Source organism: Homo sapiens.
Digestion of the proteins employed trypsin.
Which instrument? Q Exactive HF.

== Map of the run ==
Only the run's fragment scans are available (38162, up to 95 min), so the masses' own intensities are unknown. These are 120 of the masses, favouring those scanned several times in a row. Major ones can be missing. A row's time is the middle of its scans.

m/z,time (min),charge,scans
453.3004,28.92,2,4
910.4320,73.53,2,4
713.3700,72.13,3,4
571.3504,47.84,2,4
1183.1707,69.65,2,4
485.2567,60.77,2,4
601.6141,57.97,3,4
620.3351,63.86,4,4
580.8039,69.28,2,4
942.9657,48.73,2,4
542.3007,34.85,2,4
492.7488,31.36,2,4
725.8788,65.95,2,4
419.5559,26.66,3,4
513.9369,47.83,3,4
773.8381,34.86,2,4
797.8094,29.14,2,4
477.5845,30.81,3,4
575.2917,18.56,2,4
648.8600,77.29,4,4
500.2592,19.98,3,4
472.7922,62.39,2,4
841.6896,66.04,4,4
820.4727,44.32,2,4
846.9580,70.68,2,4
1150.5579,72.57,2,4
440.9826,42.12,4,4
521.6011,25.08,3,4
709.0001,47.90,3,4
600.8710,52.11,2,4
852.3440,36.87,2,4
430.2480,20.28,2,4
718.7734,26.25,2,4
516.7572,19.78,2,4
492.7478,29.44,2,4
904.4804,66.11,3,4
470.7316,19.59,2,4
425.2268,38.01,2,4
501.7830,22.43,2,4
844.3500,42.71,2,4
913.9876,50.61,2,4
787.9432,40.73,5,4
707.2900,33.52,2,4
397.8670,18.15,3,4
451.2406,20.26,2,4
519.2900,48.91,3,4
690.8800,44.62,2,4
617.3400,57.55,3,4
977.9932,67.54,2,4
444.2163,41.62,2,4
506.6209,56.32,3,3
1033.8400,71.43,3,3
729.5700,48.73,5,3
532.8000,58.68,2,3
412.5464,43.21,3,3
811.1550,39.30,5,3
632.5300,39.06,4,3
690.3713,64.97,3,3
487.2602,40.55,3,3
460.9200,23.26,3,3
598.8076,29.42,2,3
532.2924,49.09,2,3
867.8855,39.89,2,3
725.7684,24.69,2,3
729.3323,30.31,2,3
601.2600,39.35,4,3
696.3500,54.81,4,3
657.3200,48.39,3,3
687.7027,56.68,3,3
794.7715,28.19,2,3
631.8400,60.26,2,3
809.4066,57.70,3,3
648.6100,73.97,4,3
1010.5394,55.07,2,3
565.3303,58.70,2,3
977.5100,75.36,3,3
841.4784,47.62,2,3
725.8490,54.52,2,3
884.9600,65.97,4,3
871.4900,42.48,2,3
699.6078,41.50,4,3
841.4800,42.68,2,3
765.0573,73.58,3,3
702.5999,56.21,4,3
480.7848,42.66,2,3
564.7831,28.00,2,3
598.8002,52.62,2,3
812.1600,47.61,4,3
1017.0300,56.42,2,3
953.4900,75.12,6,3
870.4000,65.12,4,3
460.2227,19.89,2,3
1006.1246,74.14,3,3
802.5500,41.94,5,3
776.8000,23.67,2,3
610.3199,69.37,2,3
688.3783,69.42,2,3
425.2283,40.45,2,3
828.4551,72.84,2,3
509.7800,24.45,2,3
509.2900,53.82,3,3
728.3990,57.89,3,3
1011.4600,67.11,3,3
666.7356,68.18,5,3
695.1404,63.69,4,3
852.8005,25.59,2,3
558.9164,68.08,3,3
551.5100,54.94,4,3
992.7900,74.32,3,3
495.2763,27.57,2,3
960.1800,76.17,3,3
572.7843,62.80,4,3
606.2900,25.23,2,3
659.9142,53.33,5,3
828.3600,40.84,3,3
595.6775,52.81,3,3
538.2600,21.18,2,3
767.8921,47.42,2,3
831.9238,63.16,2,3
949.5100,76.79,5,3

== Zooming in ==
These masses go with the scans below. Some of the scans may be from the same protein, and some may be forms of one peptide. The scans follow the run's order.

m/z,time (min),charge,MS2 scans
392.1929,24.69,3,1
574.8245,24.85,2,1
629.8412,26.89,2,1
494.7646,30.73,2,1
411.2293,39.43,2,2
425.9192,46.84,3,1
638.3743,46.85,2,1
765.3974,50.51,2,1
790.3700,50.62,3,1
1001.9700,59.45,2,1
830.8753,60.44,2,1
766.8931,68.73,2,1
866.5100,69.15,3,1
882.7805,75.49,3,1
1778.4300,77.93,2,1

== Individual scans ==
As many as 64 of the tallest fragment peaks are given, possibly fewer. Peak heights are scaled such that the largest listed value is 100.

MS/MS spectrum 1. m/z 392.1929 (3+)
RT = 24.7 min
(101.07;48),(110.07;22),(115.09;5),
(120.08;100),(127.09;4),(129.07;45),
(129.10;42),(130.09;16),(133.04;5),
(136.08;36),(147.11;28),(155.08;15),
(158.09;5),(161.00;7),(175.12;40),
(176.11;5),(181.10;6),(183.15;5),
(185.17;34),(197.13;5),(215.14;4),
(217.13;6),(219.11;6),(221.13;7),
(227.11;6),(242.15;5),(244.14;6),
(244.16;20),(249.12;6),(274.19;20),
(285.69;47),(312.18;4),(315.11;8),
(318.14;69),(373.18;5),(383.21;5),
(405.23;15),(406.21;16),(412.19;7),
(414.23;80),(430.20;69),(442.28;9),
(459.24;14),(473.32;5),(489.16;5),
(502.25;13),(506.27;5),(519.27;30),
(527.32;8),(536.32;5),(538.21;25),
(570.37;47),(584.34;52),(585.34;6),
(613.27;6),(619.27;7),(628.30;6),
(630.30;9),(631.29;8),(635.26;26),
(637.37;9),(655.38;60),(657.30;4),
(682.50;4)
Candidate: SREGPENMVR (confident, 99%)
Protein: Tether containing UBX domain for GLUT4 (ASPSCR1, Q9BZE9)
Assignments:
(101.07;48) (none),(110.07;22) (none),(115.09;5) (none),
(120.08;100) (none),(127.09;4) (none),(129.07;45) (none),
(129.10;42) (none),(130.09;16) (none),(133.04;5) (none),
(136.08;36) (none),(147.11;28) (none),(155.08;15) (none),
(158.09;5) (y1-17),(161.00;7) (none),(175.12;40) (y1),
(176.11;5) (none),(181.10;6) (none),(183.15;5) (none),
(185.17;34) (none),(197.13;5) (none),(215.14;4) (none),
(217.13;6) (none),(219.11;6) (none),(221.13;7) (none),
(227.11;6) (b2-17),(242.15;5) (none),(244.14;6) (b2),
(244.16;20) (none),(249.12;6) (none),(274.19;20) (y2),
(285.69;47) (none),(312.18;4) (none),(315.11;8) (none),
(318.14;69) (none),(373.18;5) (b3),(383.21;5) (none),
(405.23;15) (y3),(406.21;16) (none),(412.19;7) (b4-18),
(414.23;80) (none),(430.20;69) (b4),(442.28;9) (none),
(459.24;14) (none),(473.32;5) (none),(489.16;5) (none),
(502.25;13) (y4-17),(506.27;5) (none),(519.27;30) (y4),
(527.32;8) (none),(536.32;5) (none),(538.21;25) (none),
(570.37;47) (none),(584.34;52) (none),(585.34;6) (none),
(613.27;6) (none),(619.27;7) (none),(628.30;6) (none),
(630.30;9) (y5-18),(631.29;8) (y5-17),(635.26;26) (none),
(637.37;9) (none),(655.38;60) (none),(657.30;4) (none),
(682.50;4) (none)

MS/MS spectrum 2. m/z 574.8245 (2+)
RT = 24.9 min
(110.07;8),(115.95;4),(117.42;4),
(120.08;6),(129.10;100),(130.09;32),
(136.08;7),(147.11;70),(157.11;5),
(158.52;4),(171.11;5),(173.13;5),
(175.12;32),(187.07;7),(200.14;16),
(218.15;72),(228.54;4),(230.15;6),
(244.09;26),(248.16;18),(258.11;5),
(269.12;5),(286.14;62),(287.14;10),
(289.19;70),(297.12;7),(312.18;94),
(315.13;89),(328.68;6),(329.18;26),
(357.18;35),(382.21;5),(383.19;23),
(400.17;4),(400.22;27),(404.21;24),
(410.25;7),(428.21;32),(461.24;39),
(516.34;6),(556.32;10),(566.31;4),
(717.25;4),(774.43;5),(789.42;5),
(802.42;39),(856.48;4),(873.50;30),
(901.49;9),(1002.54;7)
Candidate: RPGVYTQVTK (probable, 85%); alternatively anything else (unlikely, 15%)
Protein: Factor VII-activating protease (HABP2, Q14520)
Assignments:
(110.07;8) (none),(115.95;4) (none),(117.42;4) (none),
(120.08;6) (none),(129.10;100) (y1-18),(130.09;32) (y1-17),
(136.08;7) (imm. Y),(147.11;70) (y1),(157.11;5) (none),
(158.52;4) (none),(171.11;5) (none),(173.13;5) (none),
(175.12;32) (none),(187.07;7) (none),(200.14;16) (none),
(218.15;72) (none),(228.54;4) (none),(230.15;6) (y2-18),
(244.09;26) (none),(248.16;18) (y2),(258.11;5) (none),
(269.12;5) (none),(286.14;62) (none),(287.14;10) (none),
(289.19;70) (none),(297.12;7) (none),(312.18;94) (none),
(315.13;89) (none),(328.68;6) (b6-18^2+),(329.18;26) (none),
(357.18;35) (none),(382.21;5) (none),(383.19;23) (none),
(400.17;4) (none),(400.22;27) (none),(404.21;24) (none),
(410.25;7) (b4),(428.21;32) (none),(461.24;39) (none),
(516.34;6) (none),(556.32;10) (none),(566.31;4) (prec-17^2+),
(717.25;4) (none),(774.43;5) (a7),(789.42;5) (none),
(802.42;39) (b7),(856.48;4) (none),(873.50;30) (a8),
(901.49;9) (b8),(1002.54;7) (b9)

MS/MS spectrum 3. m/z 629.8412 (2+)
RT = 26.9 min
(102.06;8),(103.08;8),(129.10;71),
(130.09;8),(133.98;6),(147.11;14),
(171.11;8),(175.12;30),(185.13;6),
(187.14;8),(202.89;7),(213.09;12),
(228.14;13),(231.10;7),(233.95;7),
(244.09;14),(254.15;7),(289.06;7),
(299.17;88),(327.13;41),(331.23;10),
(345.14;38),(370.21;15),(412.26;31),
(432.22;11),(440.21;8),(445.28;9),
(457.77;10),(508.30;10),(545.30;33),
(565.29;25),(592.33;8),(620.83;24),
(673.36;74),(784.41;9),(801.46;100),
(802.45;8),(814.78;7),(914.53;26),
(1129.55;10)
Candidate: GGETIKQLQER (confident, 99%)
Protein: Far upstream element-binding protein 2 (KHSRP, Q92945) (or a close relative)
Assignments:
(102.06;8) (imm. E),(103.08;8) (none),(129.10;71) (none),
(130.09;8) (none),(133.98;6) (none),(147.11;14) (none),
(171.11;8) (none),(175.12;30) (y1),(185.13;6) (none),
(187.14;8) (none),(202.89;7) (none),(213.09;12) (ET-18 internal),
(228.14;13) (none),(231.10;7) (ET internal),(233.95;7) (none),
(244.09;14) (b3),(254.15;7) (none),(289.06;7) (none),
(299.17;88) (none),(327.13;41) (b4-18),(331.23;10) (none),
(345.14;38) (b4),(370.21;15) (QLQ internal),(412.26;31) (none),
(432.22;11) (y3),(440.21;8) (b5-18),(445.28;9) (none),
(457.77;10) (y7^2+),(508.30;10) (y8^2+),(545.30;33) (y4),
(565.29;25) (none),(592.33;8) (y10-18^2+),(620.83;24) (prec-18^2+),
(673.36;74) (y5),(784.41;9) (none),(801.46;100) (y6),
(802.45;8) (none),(814.78;7) (none),(914.53;26) (y7),
(1129.55;10) (none)

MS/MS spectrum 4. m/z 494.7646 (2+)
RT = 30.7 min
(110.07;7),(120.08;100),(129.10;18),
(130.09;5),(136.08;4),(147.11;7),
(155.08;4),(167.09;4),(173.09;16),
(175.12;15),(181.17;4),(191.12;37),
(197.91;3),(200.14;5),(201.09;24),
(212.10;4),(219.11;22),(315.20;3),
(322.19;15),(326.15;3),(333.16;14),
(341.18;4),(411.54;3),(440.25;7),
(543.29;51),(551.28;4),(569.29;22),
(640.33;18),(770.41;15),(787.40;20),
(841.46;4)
Candidate: FANLPNNAK (confident, 99%)
Protein: Tether containing UBX domain for GLUT4 (ASPSCR1, Q9BZE9)
Assignments:
(110.07;7) (none),(120.08;100) (imm. F),(129.10;18) (y1-18),
(130.09;5) (y1-17),(136.08;4) (none),(147.11;7) (y1),
(155.08;4) (none),(167.09;4) (none),(173.09;16) (none),
(175.12;15) (none),(181.17;4) (none),(191.12;37) (a2),
(197.91;3) (none),(200.14;5) (y2-18),(201.09;24) (none),
(212.10;4) (PN internal),(219.11;22) (b2),(315.20;3) (none),
(322.19;15) (none),(326.15;3) (PNN internal),(333.16;14) (b3),
(341.18;4) (none),(411.54;3) (none),(440.25;7) (none),
(543.29;51) (b5),(551.28;4) (none),(569.29;22) (none),
(640.33;18) (none),(770.41;15) (y7),(787.40;20) (none),
(841.46;4) (y8)

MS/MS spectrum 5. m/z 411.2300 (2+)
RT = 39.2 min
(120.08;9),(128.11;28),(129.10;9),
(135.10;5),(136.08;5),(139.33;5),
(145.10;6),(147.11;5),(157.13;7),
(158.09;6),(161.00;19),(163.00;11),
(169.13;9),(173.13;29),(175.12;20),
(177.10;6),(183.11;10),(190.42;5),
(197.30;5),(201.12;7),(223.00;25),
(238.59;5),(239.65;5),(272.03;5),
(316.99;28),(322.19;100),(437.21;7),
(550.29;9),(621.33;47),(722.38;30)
Candidate: VTAIDFR (confident, 99%)
Protein: Electrogenic aspartate/glutamate antiporter SLC25A13, mitochondrial (SLC25A13, Q9UJS0)
Assignments:
(120.08;9) (imm. F),(128.11;28) (none),(129.10;9) (none),
(135.10;5) (none),(136.08;5) (none),(139.33;5) (none),
(145.10;6) (none),(147.11;5) (none),(157.13;7) (none),
(158.09;6) (y1-17),(161.00;19) (none),(163.00;11) (none),
(169.13;9) (none),(173.13;29) (a2),(175.12;20) (y1),
(177.10;6) (none),(183.11;10) (b2-18),(190.42;5) (none),
(197.30;5) (none),(201.12;7) (b2),(223.00;25) (none),
(238.59;5) (none),(239.65;5) (none),(272.03;5) (none),
(316.99;28) (none),(322.19;100) (y2),(437.21;7) (y3),
(550.29;9) (y4),(621.33;47) (y5),(722.38;30) (y6)

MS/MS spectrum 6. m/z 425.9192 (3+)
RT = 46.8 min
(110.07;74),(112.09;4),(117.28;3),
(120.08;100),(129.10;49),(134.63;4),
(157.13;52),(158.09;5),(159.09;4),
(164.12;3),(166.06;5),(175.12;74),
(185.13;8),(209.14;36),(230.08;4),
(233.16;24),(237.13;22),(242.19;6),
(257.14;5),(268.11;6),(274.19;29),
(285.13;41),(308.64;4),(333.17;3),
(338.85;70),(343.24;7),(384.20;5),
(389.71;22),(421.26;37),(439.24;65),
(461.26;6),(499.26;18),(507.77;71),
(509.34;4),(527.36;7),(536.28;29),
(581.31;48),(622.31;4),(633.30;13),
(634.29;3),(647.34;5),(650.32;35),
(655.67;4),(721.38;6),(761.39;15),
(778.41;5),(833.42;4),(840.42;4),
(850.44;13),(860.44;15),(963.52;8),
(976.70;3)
Candidate: AIKLTVNDFVR (confident, 99%)
Protein: Electrogenic aspartate/glutamate antiporter SLC25A13, mitochondrial (SLC25A13, Q9UJS0) (or a close relative)
Assignments:
(110.07;74) (none),(112.09;4) (imm. R-17),(117.28;3) (none),
(120.08;100) (imm. F),(129.10;49) (none),(134.63;4) (none),
(157.13;52) (a2),(158.09;5) (y1-17),(159.09;4) (none),
(164.12;3) (none),(166.06;5) (none),(175.12;74) (y1),
(185.13;8) (b2),(209.14;36) (none),(230.08;4) (none),
(233.16;24) (none),(237.13;22) (none),(242.19;6) (none),
(257.14;5) (none),(268.11;6) (none),(274.19;29) (y2),
(285.13;41) (none),(308.64;4) (none),(333.17;3) (none),
(338.85;70) (none),(343.24;7) (KLT internal),(384.20;5) (none),
(389.71;22) (none),(421.26;37) (y3),(439.24;65) (none),
(461.26;6) (none),(499.26;18) (none),(507.77;71) (none),
(509.34;4) (b5-18),(527.36;7) (b5),(536.28;29) (y4),
(581.31;48) (none),(622.31;4) (none),(633.30;13) (y5-17),
(634.29;3) (none),(647.34;5) (none),(650.32;35) (y5),
(655.67;4) (none),(721.38;6) (none),(761.39;15) (none),
(778.41;5) (none),(833.42;4) (none),(840.42;4) (none),
(850.44;13) (y7),(860.44;15) (none),(963.52;8) (none),
(976.70;3) (none)

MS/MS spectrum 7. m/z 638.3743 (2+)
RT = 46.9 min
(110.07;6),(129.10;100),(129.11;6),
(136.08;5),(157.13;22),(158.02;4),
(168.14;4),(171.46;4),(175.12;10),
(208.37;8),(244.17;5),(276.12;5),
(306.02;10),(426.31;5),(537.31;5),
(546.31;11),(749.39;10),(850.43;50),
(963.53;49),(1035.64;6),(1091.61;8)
Candidate: AIKLTVNDFVR (confident, 99%)
Protein: Electrogenic aspartate/glutamate antiporter SLC25A13, mitochondrial (SLC25A13, Q9UJS0) (or a close relative)
Assignments:
(110.07;6) (none),(129.10;100) (none),(129.11;6) (none),
(136.08;5) (none),(157.13;22) (a2),(158.02;4) (none),
(168.14;4) (none),(171.46;4) (none),(175.12;10) (y1),
(208.37;8) (none),(244.17;5) (none),(276.12;5) (none),
(306.02;10) (none),(426.31;5) (b4),(537.31;5) (y9-18^2+),
(546.31;11) (y9^2+),(749.39;10) (y6),(850.43;50) (none),
(963.53;49) (y8),(1035.64;6) (none),(1091.61;8) (y9)

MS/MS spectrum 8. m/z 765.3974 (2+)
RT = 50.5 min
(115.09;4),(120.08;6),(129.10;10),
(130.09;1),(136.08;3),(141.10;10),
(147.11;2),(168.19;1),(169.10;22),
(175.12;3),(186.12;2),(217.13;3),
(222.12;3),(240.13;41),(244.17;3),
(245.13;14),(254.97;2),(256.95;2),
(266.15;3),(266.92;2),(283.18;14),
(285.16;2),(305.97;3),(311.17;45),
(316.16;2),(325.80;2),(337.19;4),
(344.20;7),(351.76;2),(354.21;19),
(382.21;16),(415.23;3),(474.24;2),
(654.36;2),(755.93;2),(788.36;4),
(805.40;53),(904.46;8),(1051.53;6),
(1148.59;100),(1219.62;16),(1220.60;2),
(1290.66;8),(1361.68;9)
Candidate: APAAAPFVPFSGGGQR (confident, 99%)
Protein: Tether containing UBX domain for GLUT4 (ASPSCR1, Q9BZE9)
Assignments:
(115.09;4) (none),(120.08;6) (imm. F),(129.10;10) (none),
(130.09;1) (none),(136.08;3) (none),(141.10;10) (a2),
(147.11;2) (none),(168.19;1) (none),(169.10;22) (b2),
(175.12;3) (y1),(186.12;2) (none),(217.13;3) (PF-28 internal),
(222.12;3) (b3-18),(240.13;41) (b3),(244.17;3) (none),
(245.13;14) (PF internal),(254.97;2) (none),(256.95;2) (none),
(266.15;3) (none),(266.92;2) (none),(283.18;14) (a4),
(285.16;2) (none),(305.97;3) (none),(311.17;45) (b4),
(316.16;2) (APF internal),(325.80;2) (none),(337.19;4) (none),
(344.20;7) (PFV internal),(351.76;2) (none),(354.21;19) (a5),
(382.21;16) (b5),(415.23;3) (APFV internal),(474.24;2) (y5),
(654.36;2) (none),(755.93;2) (none),(788.36;4) (y8-17),
(805.40;53) (y8),(904.46;8) (y9),(1051.53;6) (y10),
(1148.59;100) (y11),(1219.62;16) (y12),(1220.60;2) (none),
(1290.66;8) (y13),(1361.68;9) (none)

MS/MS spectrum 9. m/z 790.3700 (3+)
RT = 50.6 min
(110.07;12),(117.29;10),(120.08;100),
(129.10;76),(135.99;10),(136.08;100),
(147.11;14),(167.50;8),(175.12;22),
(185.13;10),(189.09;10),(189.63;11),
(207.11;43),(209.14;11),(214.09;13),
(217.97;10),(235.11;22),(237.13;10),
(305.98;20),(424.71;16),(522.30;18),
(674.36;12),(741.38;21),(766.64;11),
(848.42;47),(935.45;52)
Candidate: YASIEKNGEFFM(+15.99)SPNDFVTR at M+1 (likely, 65%); alternatively YASIEKN(+0.98)GEFFM(+15.99)SPNDFVTR (unlikely, 25%)
Either deamidation, or the instrument picked a heavier isotope.
Protein: Electrogenic aspartate/glutamate antiporter SLC25A13, mitochondrial (SLC25A13, Q9UJS0)
Assignments for the first candidate:
(110.07;12) (none),(117.29;10) (none),(120.08;100) (imm. F),
(129.10;76) (none),(135.99;10) (none),(136.08;100) (imm. Y),
(147.11;14) (none),(167.50;8) (none),(175.12;22) (y1),
(185.13;10) (none),(189.09;10) (none),(189.63;11) (none),
(207.11;43) (a2),(209.14;11) (none),(214.09;13) (none),
(217.97;10) (none),(235.11;22) (b2),(237.13;10) (none),
(305.98;20) (none),(424.71;16) (y7^2+),(522.30;18) (y4),
(674.36;12) (b6-18),(741.38;21) (none),(766.64;11) (none),
(848.42;47) (y7),(935.45;52) (y8)

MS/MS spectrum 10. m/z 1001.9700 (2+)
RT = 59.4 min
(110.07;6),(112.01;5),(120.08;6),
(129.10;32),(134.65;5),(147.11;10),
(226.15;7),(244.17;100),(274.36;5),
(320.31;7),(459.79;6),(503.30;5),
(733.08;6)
Candidate: KPVMVIGTC(+57.02)TC(+57.02)HTNC(+57.02)PK (possible, 60%); alternatively anything else (possible, 40%)
Protein: CCN family member 3 (CCN3, P48745), if the peptide is right
Assignments:
(110.07;6) (imm. H),(112.01;5) (none),(120.08;6) (none),
(129.10;32) (y1-18),(134.65;5) (none),(147.11;10) (y1),
(226.15;7) (b2),(244.17;100) (y2),(274.36;5) (none),
(320.31;7) (none),(459.79;6) (none),(503.30;5) (none),
(733.08;6) (none)

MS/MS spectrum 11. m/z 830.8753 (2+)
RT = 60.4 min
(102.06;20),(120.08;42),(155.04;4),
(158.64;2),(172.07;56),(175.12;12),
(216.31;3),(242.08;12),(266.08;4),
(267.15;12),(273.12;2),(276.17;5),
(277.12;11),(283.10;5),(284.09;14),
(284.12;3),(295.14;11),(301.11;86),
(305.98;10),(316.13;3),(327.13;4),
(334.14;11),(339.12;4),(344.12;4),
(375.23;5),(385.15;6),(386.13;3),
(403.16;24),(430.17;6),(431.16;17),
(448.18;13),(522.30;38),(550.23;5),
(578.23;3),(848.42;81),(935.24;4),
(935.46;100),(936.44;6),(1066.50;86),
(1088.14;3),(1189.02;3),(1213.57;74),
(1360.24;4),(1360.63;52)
Candidate: NGEFFMSPNDFVTR (confident, 99%)
Protein: Electrogenic aspartate/glutamate antiporter SLC25A13, mitochondrial (SLC25A13, Q9UJS0)
Assignments:
(102.06;20) (imm. E),(120.08;42) (imm. F),(155.04;4) (b2-17),
(158.64;2) (none),(172.07;56) (b2),(175.12;12) (y1),
(216.31;3) (none),(242.08;12) (none),(266.08;4) (none),
(267.15;12) (FF-28 internal),(273.12;2) (a3),(276.17;5) (y2),
(277.12;11) (EF internal),(283.10;5) (b3-18),(284.09;14) (b3-17),
(284.12;3) (none),(295.14;11) (FF internal),(301.11;86) (b3),
(305.98;10) (none),(316.13;3) (MSP internal),(327.13;4) (PND internal),
(334.14;11) (GEF internal),(339.12;4) (none),(344.12;4) (none),
(375.23;5) (y3),(385.15;6) (none),(386.13;3) (none),
(403.16;24) (none),(430.17;6) (b4-18),(431.16;17) (b4-17),
(448.18;13) (b4),(522.30;38) (y4),(550.23;5) (none),
(578.23;3) (b5-17),(848.42;81) (y7),(935.24;4) (none),
(935.46;100) (y8),(936.44;6) (none),(1066.50;86) (y9),
(1088.14;3) (none),(1189.02;3) (none),(1213.57;74) (y10),
(1360.24;4) (none),(1360.63;52) (y11)

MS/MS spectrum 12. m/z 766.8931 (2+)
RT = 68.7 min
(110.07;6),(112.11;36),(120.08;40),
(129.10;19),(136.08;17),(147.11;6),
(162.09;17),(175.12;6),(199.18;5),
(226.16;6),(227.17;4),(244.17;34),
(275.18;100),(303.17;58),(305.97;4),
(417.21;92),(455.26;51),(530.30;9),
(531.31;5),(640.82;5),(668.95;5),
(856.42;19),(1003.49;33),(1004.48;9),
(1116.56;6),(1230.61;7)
Candidate: (+26.02)-YLNIFGESQPNPK (probable, 85%); alternatively anything else (unlikely, 15%)
Protein: Electrogenic aspartate/glutamate antiporter SLC25A13, mitochondrial (SLC25A13, Q9UJS0)
Assignments:
(110.07;6) (none),(112.11;36) (none),(120.08;40) (imm. F),
(129.10;19) (y1-18),(136.08;17) (imm. Y),(147.11;6) (y1),
(162.09;17) (a1),(175.12;6) (none),(199.18;5) (none),
(226.16;6) (y2-18),(227.17;4) (none),(244.17;34) (y2),
(275.18;100) (a2),(303.17;58) (b2),(305.97;4) (none),
(417.21;92) (b3),(455.26;51) (y4),(530.30;9) (b4),
(531.31;5) (none),(640.82;5) (none),(668.95;5) (none),
(856.42;19) (y8),(1003.49;33) (y9),(1004.48;9) (none),
(1116.56;6) (y10),(1230.61;7) (y11)

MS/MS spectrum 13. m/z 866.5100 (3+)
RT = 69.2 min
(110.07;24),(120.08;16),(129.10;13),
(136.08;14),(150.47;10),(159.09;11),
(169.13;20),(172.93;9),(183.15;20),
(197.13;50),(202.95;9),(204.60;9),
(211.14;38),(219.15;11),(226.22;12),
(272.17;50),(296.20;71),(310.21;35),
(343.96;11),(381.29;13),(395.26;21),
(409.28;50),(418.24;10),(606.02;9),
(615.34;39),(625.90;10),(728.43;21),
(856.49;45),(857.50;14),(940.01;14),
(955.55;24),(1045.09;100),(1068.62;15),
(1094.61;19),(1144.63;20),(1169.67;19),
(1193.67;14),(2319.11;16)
Candidate: LPVVVPLHSLDEKTLVQILTEPR at M+1 (confident, 99%)
Protein: ATP-dependent clpX-like chaperone, mitochondrial (CLPX, O76031)
Assignments:
(110.07;24) (imm. H),(120.08;16) (none),(129.10;13) (none),
(136.08;14) (none),(150.47;10) (none),(159.09;11) (none),
(169.13;20) (PV-28 internal),(172.93;9) (none),(183.15;20) (a2),
(197.13;50) (PV internal),(202.95;9) (none),(204.60;9) (none),
(211.14;38) (b2),(219.15;11) (none),(226.22;12) (none),
(272.17;50) (y2),(296.20;71) (PVV internal),(310.21;35) (b3),
(343.96;11) (none),(381.29;13) (none),(395.26;21) (PVVV internal),
(409.28;50) (b4),(418.24;10) (none),(606.02;9) (none),
(615.34;39) (y5),(625.90;10) (none),(728.43;21) (y6),
(856.49;45) (y7),(857.50;14) (none),(940.01;14) (y16^2+),
(955.55;24) (y8),(1045.09;100) (y18^2+),(1068.62;15) (y9),
(1094.61;19) (y19^2+),(1144.63;20) (none),(1169.67;19) (y10),
(1193.67;14) (y21^2+),(2319.11;16) (none)

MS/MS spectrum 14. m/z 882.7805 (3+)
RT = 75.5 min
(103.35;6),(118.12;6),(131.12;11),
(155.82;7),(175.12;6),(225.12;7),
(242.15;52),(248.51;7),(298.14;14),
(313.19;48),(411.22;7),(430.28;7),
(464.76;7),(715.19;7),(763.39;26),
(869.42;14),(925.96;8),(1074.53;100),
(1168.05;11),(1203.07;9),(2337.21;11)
Candidate: LQAWPAELPDEFFELTVDDVRR (probable, 90%)
Protein: Tether containing UBX domain for GLUT4 (ASPSCR1, Q9BZE9)
Assignments:
(103.35;6) (none),(118.12;6) (none),(131.12;11) (none),
(155.82;7) (none),(175.12;6) (y1),(225.12;7) (b2-17),
(242.15;52) (b2),(248.51;7) (none),(298.14;14) (PAE internal),
(313.19;48) (b3),(411.22;7) (PAEL internal),(430.28;7) (y3),
(464.76;7) (none),(715.19;7) (none),(763.39;26) (y12^2+),
(869.42;14) (y14^2+),(925.96;8) (y15^2+),(1074.53;100) (y18^2+),
(1168.05;11) (none),(1203.07;9) (y20^2+),(2337.21;11) (none)

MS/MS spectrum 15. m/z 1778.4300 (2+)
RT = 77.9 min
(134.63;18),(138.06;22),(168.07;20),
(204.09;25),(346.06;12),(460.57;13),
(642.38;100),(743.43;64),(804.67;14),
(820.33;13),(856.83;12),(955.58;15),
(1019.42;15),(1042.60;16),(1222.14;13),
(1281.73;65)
Candidate: ASFANEDGQVSPGSLLLAGAIAGM(+15.99)PAASLVTPADVIK at M+1 (unlikely, 35%); alternatively ASFANEDGQVSP(+15.99)GSLLLAGAIAGMPAASLVTPADVIK at M+1 (unlikely, 20%); alternatively anything else (possible, 45%)
These differ only in where the modification sits.
Protein: Electrogenic aspartate/glutamate antiporter SLC25A13, mitochondrial (SLC25A13, Q9UJS0), if the peptide is right
Assignments for the first candidate:
(134.63;18) (none),(138.06;22) (none),(168.07;20) (none),
(204.09;25) (none),(346.06;12) (none),(460.57;13) (none),
(642.38;100) (y6),(743.43;64) (y7),(804.67;14) (none),
(820.33;13) (none),(856.83;12) (none),(955.58;15) (y9),
(1019.42;15) (none),(1042.60;16) (y10),(1222.14;13) (none),
(1281.73;65) (y13)

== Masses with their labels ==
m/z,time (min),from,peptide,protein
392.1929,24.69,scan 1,SREGPENMVR,ASPSCR1
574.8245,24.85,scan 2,RPGVYTQVTK,HABP2
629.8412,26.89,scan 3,GGETIKQLQER,KHSRP (or a close relative)
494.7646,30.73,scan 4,FANLPNNAK,ASPSCR1
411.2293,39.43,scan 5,VTAIDFR,SLC25A13
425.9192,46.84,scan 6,AIKLTVNDFVR,SLC25A13 (or a close relative)
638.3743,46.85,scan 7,AIKLTVNDFVR,SLC25A13 (or a close relative)
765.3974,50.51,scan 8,APAAAPFVPFSGGGQR,ASPSCR1
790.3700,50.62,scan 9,YASIEKNGEFFM(+15.99)SPNDFVTR at M+1 (uncertain),SLC25A13
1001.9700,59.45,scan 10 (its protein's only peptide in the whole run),KPVMVIGTC(+57.02)TC(+57.02)HTNC(+57.02)PK (uncertain),"CCN3, if the peptide is right (rests on one peptide)"
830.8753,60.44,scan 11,NGEFFMSPNDFVTR,SLC25A13
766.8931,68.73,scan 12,(+26.02)-YLNIFGESQPNPK,SLC25A13
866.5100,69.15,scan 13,LPVVVPLHSLDEKTLVQILTEPR at M+1,CLPX
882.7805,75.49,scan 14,LQAWPAELPDEFFELTVDDVRR,ASPSCR1
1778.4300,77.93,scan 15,ASFANEDGQVSPGSLLLAGAIAGM(+15.99)PAASLVTPADVIK at M+1 (only a guess),"SLC25A13, if the peptide is right"

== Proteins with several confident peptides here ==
- Scans 1, 4, 8 and 14: 4 peptides of Tether containing UBX domain for GLUT4 (ASPSCR1, Q9BZE9). These scans cover residues 67-75, 84-93, 236-251 and 333-354 of its 553 residues.
- Scans 5, 6, 7, 9, 11 and 12: 5 peptides of Electrogenic aspartate/glutamate antiporter SLC25A13, mitochondrial (SLC25A13, Q9UJS0). These scans cover residues 24-56, 178-184 and 406-416 of its 675 residues. 1 of the peptides could also come from a close relative. Scan 15 may belong here too.